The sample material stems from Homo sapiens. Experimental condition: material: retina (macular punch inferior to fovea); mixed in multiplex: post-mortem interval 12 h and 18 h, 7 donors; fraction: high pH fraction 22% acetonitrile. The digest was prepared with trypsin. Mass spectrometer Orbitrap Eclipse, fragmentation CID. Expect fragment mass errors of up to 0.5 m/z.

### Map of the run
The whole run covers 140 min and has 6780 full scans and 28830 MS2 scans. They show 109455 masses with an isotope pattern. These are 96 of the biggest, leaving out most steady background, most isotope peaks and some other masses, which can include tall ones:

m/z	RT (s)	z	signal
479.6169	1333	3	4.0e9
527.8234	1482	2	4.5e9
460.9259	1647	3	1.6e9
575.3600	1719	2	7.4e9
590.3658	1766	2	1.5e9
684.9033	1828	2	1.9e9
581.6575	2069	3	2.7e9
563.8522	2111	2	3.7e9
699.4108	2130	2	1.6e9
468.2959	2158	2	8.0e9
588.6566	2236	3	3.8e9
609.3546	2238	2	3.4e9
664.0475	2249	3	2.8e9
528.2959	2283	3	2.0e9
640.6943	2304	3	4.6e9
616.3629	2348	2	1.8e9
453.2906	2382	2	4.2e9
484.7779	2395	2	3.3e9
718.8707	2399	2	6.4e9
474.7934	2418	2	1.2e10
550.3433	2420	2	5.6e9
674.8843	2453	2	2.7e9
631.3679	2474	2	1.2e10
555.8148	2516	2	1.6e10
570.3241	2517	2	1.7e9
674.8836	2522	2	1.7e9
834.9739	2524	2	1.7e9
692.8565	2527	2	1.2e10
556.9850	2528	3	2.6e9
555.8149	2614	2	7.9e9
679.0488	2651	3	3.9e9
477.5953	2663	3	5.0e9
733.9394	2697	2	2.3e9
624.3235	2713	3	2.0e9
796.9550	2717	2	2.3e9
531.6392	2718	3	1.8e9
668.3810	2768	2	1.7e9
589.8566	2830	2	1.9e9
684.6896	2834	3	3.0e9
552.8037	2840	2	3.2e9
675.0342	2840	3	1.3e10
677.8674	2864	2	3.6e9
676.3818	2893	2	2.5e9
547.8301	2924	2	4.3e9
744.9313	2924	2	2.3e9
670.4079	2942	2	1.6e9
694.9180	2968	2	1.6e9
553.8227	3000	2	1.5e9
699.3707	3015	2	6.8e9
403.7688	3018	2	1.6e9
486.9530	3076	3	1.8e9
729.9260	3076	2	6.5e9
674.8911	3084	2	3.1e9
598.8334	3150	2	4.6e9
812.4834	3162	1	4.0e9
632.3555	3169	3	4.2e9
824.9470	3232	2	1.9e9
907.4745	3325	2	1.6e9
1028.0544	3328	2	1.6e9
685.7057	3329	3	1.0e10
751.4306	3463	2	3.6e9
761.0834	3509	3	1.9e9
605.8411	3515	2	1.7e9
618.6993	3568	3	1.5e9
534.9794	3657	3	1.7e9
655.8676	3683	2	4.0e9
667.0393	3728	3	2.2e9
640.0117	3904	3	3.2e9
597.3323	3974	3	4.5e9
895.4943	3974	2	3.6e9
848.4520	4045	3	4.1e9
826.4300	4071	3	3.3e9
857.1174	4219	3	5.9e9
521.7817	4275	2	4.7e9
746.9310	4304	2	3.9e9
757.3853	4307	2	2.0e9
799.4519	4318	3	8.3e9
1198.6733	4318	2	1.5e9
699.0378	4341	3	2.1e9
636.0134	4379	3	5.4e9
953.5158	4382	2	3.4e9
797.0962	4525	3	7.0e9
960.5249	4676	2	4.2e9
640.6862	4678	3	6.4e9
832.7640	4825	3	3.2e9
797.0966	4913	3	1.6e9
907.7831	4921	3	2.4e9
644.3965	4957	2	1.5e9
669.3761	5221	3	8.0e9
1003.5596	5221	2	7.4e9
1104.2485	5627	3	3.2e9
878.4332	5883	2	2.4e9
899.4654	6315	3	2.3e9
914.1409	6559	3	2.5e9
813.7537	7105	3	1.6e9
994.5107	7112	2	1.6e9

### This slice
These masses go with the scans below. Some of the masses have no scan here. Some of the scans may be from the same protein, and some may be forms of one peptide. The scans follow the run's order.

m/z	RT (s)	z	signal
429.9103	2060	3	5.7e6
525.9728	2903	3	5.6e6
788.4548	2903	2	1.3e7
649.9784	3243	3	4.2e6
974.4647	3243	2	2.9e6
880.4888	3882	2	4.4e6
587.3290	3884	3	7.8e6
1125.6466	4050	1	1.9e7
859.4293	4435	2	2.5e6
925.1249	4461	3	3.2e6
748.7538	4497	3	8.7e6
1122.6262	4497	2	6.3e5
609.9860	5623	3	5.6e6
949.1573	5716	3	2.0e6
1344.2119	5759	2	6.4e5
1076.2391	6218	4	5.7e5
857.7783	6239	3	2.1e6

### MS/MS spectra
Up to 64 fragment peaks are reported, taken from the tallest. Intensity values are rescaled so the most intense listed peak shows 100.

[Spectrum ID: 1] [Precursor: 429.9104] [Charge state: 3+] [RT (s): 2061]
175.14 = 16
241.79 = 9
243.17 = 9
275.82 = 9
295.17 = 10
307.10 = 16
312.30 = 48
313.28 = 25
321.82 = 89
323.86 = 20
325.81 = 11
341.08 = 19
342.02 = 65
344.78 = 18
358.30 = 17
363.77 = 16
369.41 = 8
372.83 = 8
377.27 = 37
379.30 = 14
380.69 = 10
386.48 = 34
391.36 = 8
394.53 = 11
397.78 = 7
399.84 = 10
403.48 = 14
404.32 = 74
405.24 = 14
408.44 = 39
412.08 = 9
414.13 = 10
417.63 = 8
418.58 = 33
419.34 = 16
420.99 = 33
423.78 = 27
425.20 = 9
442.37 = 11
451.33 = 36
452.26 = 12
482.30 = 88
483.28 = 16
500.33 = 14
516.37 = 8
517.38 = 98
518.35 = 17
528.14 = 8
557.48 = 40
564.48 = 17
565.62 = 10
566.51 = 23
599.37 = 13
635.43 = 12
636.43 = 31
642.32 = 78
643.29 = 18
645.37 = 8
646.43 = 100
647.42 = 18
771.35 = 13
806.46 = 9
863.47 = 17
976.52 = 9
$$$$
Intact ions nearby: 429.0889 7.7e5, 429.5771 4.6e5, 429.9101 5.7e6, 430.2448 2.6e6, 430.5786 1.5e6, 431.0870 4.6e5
Marked peaks: y1 at 175.14, y2 at 312.30, y3 at 425.20, y4 at 482.30, y4^2+ at 241.79, y5 at 642.32, y5^2+ at 321.82, y6 at 771.35, y6^2+ at 386.48, b1 at 404.32, b2 at 517.38, b3 at 646.43, b4 at 806.46, b5 at 863.47, b6 at 976.52, b7^2+ at 557.48, y2-NH3 at 295.17, b1 13C at 405.24, y4 13C at 483.28, b2 13C at 518.35, y5 13C at 643.29, b3 13C at 647.42
Best candidate: [+304.2071]-VLEC[+57.0215]GIHR (confident)
Protein: NF-X1-type zinc finger protein NFXL1 (NFXL1, Q6ZNB6)

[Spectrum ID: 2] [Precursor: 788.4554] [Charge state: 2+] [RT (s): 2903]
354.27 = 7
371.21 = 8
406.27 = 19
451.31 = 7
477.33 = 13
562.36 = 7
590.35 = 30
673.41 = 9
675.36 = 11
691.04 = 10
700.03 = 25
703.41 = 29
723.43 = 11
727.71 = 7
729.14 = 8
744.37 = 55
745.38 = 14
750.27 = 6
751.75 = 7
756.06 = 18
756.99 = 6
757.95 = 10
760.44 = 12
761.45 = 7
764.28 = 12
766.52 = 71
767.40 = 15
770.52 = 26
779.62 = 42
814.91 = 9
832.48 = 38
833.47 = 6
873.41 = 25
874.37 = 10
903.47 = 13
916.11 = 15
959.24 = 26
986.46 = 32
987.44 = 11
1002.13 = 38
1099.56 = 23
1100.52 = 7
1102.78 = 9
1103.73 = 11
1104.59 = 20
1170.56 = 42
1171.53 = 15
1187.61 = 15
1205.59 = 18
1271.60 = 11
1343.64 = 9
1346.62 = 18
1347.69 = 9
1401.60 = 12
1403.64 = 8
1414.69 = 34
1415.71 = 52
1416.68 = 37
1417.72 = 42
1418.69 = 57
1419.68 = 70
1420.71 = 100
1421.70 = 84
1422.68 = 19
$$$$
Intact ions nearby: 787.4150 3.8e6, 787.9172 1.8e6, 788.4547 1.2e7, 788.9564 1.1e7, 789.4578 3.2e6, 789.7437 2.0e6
Marked peaks: y3 at 371.21, y6 at 673.41, y7 at 744.37, y8 at 873.41, y9 at 986.46, y10 at 1099.56, y11 at 1170.56, b1 at 406.27, b2 at 477.33, b3 at 590.35, b4 at 703.41, b5 at 832.48, b6 at 903.47, b8 at 1104.59, b9 at 1205.59, y3-NH3 at 354.27, b9-H2O at 1187.61, a3 at 562.36, a4 at 675.36, prec-H2O^2+ at 779.62, y7 13C at 745.38, b5 13C at 833.47, y8 13C at 874.37, y9 13C at 987.44, y10 13C at 1100.52, y11 13C at 1171.53
Best candidate: [+304.2071]-TALLEANSTPVR (confident)
Protein: Isoform 2 of Pleckstrin homology domain-containing family B member 1 (PLEKHB1, Q9UF11-2)

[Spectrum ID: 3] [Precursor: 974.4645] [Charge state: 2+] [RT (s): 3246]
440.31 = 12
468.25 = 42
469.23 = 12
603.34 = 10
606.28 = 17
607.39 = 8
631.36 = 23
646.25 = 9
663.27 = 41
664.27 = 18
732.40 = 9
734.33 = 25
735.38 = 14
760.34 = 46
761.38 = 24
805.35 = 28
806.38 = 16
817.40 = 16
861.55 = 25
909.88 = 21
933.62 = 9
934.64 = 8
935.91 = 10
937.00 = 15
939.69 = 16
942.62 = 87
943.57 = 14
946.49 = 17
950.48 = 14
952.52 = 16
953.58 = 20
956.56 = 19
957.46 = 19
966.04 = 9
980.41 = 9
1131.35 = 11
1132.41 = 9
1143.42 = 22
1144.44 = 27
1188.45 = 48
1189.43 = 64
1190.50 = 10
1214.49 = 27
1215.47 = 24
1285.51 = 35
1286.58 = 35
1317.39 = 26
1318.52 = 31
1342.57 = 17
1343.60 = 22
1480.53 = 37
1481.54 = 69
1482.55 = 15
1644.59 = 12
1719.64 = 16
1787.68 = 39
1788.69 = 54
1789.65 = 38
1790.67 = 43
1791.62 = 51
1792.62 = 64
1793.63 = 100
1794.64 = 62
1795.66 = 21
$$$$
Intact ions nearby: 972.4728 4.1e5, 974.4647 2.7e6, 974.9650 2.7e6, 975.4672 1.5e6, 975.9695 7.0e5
Marked peaks: y6 at 606.28, y7 at 663.27, y8 at 734.33, y9 at 805.35, y11 at 1131.35, y12 at 1188.45, y13 at 1317.39, y14 at 1480.53, b1 at 468.25, b2 at 631.36, b3 at 760.34, b4 at 817.40, b5 at 980.41, b6 at 1143.42, b7 at 1214.49, b8 at 1285.51, b9 at 1342.57, y7-NH3 at 646.25, a1 at 440.31, a2 at 603.34, a3 at 732.40, b1 13C at 469.23, y6 13C at 607.39, y7 13C at 664.27, y8 13C at 735.38, b3 13C at 761.38, y9 13C at 806.38, y11 13C at 1132.41, b7 13C at 1215.47, b8 13C at 1286.58
Best candidate: [+304.2071]-YYEGYYAAGPGYGGR (confident)
Protein: Lipoma-preferred partner (LPP, Q93052)

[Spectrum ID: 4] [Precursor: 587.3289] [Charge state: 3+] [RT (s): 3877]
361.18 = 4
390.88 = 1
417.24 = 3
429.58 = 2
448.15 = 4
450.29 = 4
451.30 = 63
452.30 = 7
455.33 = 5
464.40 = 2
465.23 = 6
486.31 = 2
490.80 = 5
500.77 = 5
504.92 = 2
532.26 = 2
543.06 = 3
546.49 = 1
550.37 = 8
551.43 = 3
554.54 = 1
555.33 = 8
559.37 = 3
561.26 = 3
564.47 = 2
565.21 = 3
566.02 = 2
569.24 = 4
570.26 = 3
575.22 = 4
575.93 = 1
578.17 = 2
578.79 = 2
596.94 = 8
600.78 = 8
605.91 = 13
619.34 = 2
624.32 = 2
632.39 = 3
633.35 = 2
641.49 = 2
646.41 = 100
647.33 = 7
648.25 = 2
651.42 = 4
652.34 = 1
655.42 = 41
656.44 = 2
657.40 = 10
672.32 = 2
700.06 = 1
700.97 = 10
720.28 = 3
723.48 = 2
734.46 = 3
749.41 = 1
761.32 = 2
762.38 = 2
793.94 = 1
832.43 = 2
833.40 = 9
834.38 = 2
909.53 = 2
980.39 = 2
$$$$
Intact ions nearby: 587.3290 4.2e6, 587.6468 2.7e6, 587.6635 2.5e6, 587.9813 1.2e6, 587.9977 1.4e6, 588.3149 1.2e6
Marked peaks: y1 at 451.30, y2 at 550.37, y3 at 651.42, y5^2+ at 464.40, b4 at 720.28, b5 at 833.40, b5^2+ at 417.24, b6^2+ at 490.80, b7^2+ at 555.33, b8^2+ at 605.91, b9^2+ at 655.42, b8-H2O^2+ at 596.94, b9-H2O^2+ at 646.41, y1 13C at 452.30, y2 13C at 551.43, y3 13C at 652.34, b5 13C at 834.38
Best candidate: [+304.2071]-ADDNIFETVK[+304.2071] (confident)
Protein: WD repeat-containing protein 17 (WDR17, Q8IZU2)

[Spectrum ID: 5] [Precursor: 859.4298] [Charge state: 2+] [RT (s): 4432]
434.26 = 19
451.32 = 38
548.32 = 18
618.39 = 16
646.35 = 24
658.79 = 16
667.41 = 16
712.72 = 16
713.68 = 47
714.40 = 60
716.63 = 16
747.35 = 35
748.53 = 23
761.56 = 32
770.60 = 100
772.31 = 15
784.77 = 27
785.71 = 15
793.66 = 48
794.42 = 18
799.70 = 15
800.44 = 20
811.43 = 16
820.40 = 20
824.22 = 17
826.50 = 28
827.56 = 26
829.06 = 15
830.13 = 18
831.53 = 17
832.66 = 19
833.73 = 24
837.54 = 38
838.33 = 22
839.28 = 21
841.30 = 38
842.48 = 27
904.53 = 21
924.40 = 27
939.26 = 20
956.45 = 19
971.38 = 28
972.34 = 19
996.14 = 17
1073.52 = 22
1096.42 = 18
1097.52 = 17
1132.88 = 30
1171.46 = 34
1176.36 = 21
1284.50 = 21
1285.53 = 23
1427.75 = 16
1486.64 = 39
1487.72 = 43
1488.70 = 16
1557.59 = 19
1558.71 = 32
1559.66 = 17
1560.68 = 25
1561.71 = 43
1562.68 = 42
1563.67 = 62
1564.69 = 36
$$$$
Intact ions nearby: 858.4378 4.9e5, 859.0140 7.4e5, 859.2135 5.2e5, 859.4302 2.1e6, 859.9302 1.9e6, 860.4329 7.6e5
Marked peaks: y7 at 971.38, y9 at 1171.46, y10 at 1284.50, b1 at 434.26, b3 at 618.39, b4 at 747.35, b6 at 1096.42, b9 at 1486.64, y7 13C at 972.34, b9 13C at 1487.72
Best candidate: [+304.2071]-ELAEWYFQDGR (fairly confident)
Protein: WD repeat-containing protein 17 (WDR17, Q8IZU2)

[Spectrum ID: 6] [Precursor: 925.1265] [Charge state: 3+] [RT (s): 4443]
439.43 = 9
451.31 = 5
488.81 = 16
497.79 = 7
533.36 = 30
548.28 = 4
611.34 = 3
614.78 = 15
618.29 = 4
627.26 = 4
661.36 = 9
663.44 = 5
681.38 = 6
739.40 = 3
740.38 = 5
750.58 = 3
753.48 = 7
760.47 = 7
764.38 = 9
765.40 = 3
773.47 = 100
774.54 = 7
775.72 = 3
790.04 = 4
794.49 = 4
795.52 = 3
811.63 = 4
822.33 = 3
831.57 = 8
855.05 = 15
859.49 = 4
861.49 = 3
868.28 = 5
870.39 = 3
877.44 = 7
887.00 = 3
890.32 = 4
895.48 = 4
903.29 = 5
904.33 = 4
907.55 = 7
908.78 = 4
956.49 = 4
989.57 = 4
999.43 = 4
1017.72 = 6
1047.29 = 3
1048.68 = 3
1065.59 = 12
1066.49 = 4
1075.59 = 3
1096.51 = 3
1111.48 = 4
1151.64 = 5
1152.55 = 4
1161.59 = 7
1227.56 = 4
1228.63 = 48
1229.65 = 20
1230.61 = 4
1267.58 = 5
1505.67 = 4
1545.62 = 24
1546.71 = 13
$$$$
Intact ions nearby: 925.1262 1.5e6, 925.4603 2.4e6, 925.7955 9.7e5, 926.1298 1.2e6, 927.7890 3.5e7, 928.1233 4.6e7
Marked peaks: y5 at 618.29, y7 at 822.33, y14 at 1545.62, y14^2+ at 773.47, y15^2+ at 855.05, y16^2+ at 890.32, b3 at 681.38, b4 at 794.49, b5 at 895.48, b7 at 1065.59, b7^2+ at 533.36, b8 at 1228.63, b8^2+ at 614.78, y14-H2O^2+ at 764.38, b7 13C at 1066.49, b8 13C at 1229.65, y14 13C at 1546.71
Best candidate: [+304.2071]-NVYITVAYPPDTDTPGFAEENR (fairly confident)
Protein: 3-ketodihydrosphingosine reductase (KDSR, Q06136)

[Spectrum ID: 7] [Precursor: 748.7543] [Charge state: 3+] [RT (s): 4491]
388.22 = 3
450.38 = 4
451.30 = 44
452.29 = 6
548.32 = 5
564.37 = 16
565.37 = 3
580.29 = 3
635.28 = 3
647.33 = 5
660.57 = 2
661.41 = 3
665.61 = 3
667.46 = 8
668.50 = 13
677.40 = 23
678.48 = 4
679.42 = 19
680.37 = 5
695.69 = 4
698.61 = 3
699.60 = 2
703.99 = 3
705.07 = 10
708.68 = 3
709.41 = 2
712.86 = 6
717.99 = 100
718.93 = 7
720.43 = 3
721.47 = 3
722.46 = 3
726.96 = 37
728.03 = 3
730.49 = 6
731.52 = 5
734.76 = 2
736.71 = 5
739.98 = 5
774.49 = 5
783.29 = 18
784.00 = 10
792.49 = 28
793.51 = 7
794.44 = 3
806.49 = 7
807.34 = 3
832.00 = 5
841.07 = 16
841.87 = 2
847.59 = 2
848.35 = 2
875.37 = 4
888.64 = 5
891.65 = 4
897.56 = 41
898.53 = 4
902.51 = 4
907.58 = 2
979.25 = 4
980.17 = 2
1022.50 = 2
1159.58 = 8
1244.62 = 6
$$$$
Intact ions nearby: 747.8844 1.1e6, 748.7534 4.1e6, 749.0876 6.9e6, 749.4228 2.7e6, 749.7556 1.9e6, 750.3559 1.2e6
Marked peaks: y1 at 451.30, y2 at 564.37, y3 at 679.42, y4 at 792.49, y5 at 891.65, b5 at 806.49, b7 at 1022.50, b10^2+ at 677.40, b11^2+ at 726.96, b12^2+ at 783.29, b13^2+ at 841.07, b14^2+ at 897.56, y3-H2O at 661.41, y9-H2O^2+ at 667.46, b10-H2O^2+ at 668.50, b11-H2O^2+ at 717.99, y1 13C at 452.29, y2 13C at 565.37, y3 13C at 680.37, y4 13C at 793.51, b5 13C at 807.34
Best candidate: [+304.2071]-SVTTLSEDDTVLDLK[+304.2071] (confident)
Protein: Ubiquitin-like domain-containing CTD phosphatase 1 (UBLCP1, Q8WVY7)

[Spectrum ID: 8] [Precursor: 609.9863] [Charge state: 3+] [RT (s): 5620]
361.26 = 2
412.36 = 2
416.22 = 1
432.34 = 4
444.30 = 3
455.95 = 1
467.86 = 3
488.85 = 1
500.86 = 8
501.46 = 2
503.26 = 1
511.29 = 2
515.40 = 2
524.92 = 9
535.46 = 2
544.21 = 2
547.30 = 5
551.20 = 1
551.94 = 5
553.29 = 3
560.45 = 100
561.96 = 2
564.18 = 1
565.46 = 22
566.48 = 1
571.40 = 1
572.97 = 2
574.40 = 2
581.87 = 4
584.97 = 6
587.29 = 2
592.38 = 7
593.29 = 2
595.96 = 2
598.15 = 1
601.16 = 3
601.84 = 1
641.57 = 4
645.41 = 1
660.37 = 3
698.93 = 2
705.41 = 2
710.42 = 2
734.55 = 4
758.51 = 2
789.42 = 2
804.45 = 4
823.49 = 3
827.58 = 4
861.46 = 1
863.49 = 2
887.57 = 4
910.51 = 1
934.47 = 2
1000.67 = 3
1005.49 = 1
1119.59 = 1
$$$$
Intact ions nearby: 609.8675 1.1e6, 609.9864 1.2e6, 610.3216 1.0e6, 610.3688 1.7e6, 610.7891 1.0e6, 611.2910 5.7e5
Marked peaks: y3 at 432.34, y5 at 660.37, y6 at 789.42, y8 at 1005.49, b3 at 710.42, b4 at 823.49, b7^2+ at 584.97, b10^2+ at 734.55, b11^2+ at 827.58, b6-H2O^2+ at 511.29
Best candidate: [+304.2071]-IEYLSEELDAWR (fairly confident)
Protein: WD repeat-containing protein 17 (WDR17, Q8IZU2)

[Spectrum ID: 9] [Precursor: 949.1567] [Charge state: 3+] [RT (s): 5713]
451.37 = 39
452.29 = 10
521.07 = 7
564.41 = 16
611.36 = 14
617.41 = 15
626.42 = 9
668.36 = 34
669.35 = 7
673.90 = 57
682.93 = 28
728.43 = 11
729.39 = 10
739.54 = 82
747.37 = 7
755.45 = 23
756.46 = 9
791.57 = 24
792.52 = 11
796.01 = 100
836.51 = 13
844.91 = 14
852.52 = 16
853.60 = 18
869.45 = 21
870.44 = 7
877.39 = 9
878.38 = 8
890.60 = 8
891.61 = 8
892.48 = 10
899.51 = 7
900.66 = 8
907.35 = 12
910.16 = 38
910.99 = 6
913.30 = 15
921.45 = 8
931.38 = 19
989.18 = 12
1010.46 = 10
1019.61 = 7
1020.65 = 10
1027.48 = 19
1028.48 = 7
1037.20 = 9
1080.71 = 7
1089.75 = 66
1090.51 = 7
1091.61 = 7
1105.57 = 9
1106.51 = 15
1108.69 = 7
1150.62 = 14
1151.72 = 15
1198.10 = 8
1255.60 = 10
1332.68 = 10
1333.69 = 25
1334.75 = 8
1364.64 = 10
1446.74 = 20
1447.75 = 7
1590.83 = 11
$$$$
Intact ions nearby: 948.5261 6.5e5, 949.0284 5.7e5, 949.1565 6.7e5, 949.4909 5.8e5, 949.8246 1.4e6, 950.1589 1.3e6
Marked peaks: y1 at 451.37, y2 at 611.36, y3 at 668.36, y4 at 755.45, y5 at 869.45, y7 at 1027.48, y9 at 1255.60, y14^2+ at 913.30, b2 at 564.41, b5 at 892.48, b7 at 1150.62, b8^2+ at 626.42, b9 at 1364.64, b9^2+ at 682.93, b10^2+ at 739.54, b11 at 1590.83, b11^2+ at 796.01, b12^2+ at 853.60, b13^2+ at 910.16, b15^2+ at 989.18, b17^2+ at 1089.75, b19^2+ at 1198.10, y5-NH3 at 852.52, y7-NH3 at 1010.46, b16-H2O^2+ at 1037.20, b17-H2O^2+ at 1080.71, y1 13C at 452.29, y3 13C at 669.35, y4 13C at 756.46, y5 13C at 870.44, y7 13C at 1028.48
Best candidate: [+304.2071]-C[+57.0215]VQEAEETLLIDIASNSGC[+57.0215]K[+304.2071] (confident)
Protein: Inositol polyphosphate 5-phosphatase OCRL (OCRL, Q01968)

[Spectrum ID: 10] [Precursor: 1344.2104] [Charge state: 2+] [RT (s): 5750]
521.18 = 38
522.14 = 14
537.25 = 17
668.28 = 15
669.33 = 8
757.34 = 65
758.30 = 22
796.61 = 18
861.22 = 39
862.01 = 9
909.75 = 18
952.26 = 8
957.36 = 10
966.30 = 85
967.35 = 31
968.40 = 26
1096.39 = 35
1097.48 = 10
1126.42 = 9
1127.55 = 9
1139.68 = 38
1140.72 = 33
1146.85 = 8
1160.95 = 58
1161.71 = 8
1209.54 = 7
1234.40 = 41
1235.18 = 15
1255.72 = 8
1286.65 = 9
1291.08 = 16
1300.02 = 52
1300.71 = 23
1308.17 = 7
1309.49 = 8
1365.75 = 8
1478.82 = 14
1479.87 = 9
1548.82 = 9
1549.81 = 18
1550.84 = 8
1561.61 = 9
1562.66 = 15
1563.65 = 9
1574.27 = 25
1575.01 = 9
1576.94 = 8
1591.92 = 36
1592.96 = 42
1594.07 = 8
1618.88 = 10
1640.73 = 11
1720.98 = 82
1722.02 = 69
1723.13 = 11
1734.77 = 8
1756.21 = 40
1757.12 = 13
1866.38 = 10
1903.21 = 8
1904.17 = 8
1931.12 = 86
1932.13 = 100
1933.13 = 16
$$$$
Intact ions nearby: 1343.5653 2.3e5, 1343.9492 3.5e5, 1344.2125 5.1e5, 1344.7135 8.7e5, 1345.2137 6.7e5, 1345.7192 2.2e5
Marked peaks: y6 at 757.34, y9 at 1096.39, y10 at 1209.54, y13 at 1548.82, b2 at 521.18, b5 at 1139.68, b7 at 1365.75, b8 at 1478.82, b9 at 1591.92, b9^2+ at 796.61, b10 at 1720.98, b10^2+ at 861.22, b11^2+ at 909.75, b12 at 1931.12, b12^2+ at 966.30, b16^2+ at 1234.40, a12 at 1903.21, b2 13C at 522.14, y6 13C at 758.30, y9 13C at 1097.48, b5 13C at 1140.72, b8 13C at 1479.87, b9 13C at 1592.96, b10 13C at 1722.02, b12 13C at 1932.13
Best candidate: [+304.2071]-TN[+0.9840]GK[+304.2071]EPELLEPIPYEFMA (fairly confident)
Protein: Large ribosomal subunit protein eL21 (RPL21, P46778)

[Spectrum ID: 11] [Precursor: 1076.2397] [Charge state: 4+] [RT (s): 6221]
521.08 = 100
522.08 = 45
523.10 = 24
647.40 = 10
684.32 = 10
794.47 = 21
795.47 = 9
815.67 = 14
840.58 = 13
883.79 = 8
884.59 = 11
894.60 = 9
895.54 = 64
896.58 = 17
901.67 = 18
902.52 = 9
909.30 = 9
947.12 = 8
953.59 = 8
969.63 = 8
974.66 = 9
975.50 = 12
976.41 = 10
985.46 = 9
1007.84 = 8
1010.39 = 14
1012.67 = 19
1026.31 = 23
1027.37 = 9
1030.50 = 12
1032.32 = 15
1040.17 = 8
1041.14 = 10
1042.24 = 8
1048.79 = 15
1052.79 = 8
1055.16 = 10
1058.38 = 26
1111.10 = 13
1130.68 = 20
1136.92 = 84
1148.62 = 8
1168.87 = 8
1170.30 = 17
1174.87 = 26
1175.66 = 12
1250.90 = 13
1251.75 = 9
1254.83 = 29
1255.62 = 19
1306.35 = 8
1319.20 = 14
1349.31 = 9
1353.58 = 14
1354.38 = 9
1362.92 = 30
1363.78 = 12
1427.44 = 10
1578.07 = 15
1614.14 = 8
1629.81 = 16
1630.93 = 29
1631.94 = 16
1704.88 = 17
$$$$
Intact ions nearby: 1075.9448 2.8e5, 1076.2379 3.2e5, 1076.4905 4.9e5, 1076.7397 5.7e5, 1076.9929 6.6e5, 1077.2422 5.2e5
Marked peaks: y7 at 840.58, y13 at 1629.81, y13^2+ at 815.67, y15^2+ at 901.67, y17^2+ at 1032.32, y20^2+ at 1174.87, y21^2+ at 1254.83, y22^2+ at 1319.20, y23^2+ at 1362.92, y24^2+ at 1427.44, y27^2+ at 1578.07, y30^3+ at 1136.92, b3 at 647.40, b4 at 794.47, b5 at 895.54, b8 at 1148.62, y26-H2O^3+ at 1007.84, b6-H2O at 974.66, b19-H2O^2+ at 1168.87, y8 or y25-H2O^3+ at 969.63, b8-H2O or y30-H2O^3+ at 1130.68, b4 13C at 795.47, b5 13C at 896.58
Best candidate: [+304.2071]-GWVFTPGVDDAESEC[+57.0215]GLDNFGDFDWVIEN[+0.9840]HGVEQR (leaning) or [+304.2071]-GWVFTPGVDDAESEC[+57.0215]GLDNFGDFDWVIENHGVEQ[+0.9840]R (doubtful)
Protein: Phosphomevalonate kinase (PMVK, Q15126)

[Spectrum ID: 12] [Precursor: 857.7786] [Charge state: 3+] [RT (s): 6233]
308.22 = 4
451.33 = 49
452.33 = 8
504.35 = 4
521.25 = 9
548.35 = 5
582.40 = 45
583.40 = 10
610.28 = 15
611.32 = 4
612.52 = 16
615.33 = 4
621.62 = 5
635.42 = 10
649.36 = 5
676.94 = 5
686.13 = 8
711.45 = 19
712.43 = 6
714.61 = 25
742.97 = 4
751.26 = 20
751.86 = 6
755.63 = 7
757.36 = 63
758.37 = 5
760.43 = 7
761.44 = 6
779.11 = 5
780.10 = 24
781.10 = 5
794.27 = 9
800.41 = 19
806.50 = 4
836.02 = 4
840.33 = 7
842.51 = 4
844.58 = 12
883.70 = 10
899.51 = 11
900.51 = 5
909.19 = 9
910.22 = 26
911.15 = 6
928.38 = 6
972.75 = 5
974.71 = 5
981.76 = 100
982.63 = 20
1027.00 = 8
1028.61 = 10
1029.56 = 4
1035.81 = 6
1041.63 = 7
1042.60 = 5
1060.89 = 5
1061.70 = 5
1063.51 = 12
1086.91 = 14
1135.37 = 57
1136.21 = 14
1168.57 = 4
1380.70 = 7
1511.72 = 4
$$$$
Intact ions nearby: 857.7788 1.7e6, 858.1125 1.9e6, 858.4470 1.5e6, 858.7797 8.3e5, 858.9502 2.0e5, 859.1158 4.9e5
Marked peaks: y1 at 451.33, y2 at 582.40, y3 at 711.45, y4 at 842.51, y5 at 899.51, y6 at 1028.61, y11^2+ at 755.63, y14^2+ at 883.70, y16^2+ at 981.76, y18^2+ at 1086.91, y19^2+ at 1135.37, b5 at 610.28, b7 at 806.50, y1 13C at 452.33, y2 13C at 583.40, b5 13C at 611.32, y3 13C at 712.43, y5 13C at 900.51, y6 13C at 1029.56
Best candidate: [+42.0106]-MEPPLPVGAQPLATVEGMEMK[+304.2071] (confident)
Protein: Inositol polyphosphate 5-phosphatase OCRL (OCRL, Q01968)

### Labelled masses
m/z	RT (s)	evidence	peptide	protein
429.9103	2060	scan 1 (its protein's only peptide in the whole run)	[+304.2071]-VLEC[+57.0215]GIHR	NFXL1 (rests on one peptide)
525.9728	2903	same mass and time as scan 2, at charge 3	[+304.2071]-TALLEANSTPVR	PLEKHB1
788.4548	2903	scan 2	[+304.2071]-TALLEANSTPVR	PLEKHB1
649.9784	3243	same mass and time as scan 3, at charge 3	[+304.2071]-YYEGYYAAGPGYGGR	LPP
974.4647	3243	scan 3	[+304.2071]-YYEGYYAAGPGYGGR	LPP
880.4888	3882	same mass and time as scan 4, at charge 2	[+304.2071]-ADDNIFETVK[+304.2071]	WDR17
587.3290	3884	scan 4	[+304.2071]-ADDNIFETVK[+304.2071]	WDR17
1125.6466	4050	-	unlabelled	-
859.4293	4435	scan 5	[+304.2071]-ELAEWYFQDGR	WDR17
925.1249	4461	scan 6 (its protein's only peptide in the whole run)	[+304.2071]-NVYITVAYPPDTDTPGFAEENR	KDSR (rests on one peptide)
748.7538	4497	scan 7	[+304.2071]-SVTTLSEDDTVLDLK[+304.2071]	UBLCP1
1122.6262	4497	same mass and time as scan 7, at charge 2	[+304.2071]-SVTTLSEDDTVLDLK[+304.2071]	UBLCP1
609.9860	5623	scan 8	[+304.2071]-IEYLSEELDAWR	WDR17
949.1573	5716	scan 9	[+304.2071]-C[+57.0215]VQEAEETLLIDIASNSGC[+57.0215]K[+304.2071]	OCRL
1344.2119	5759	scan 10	[+304.2071]-TN[+0.9840]GK[+304.2071]EPELLEPIPYEFMA	RPL21
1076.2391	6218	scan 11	[+304.2071]-GWVFTPGVDDAESEC[+57.0215]GLDNFGDFDWVIEN[+0.9840]HGVEQR (site uncertain)	PMVK
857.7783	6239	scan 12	[+42.0106]-MEPPLPVGAQPLATVEGMEMK[+304.2071]	OCRL

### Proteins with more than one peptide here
- Scans 4, 5 and 8: 3 peptides of WD repeat-containing protein 17 (WDR17, Q8IZU2). These scans cover residues 949-959, 1091-1100 and 1203-1214 of its 1322 residues.
- Scans 9 and 12: 2 peptides of Inositol polyphosphate 5-phosphatase OCRL (OCRL, Q01968). These scans cover residues 1-21 and 64-83 of its 901 residues.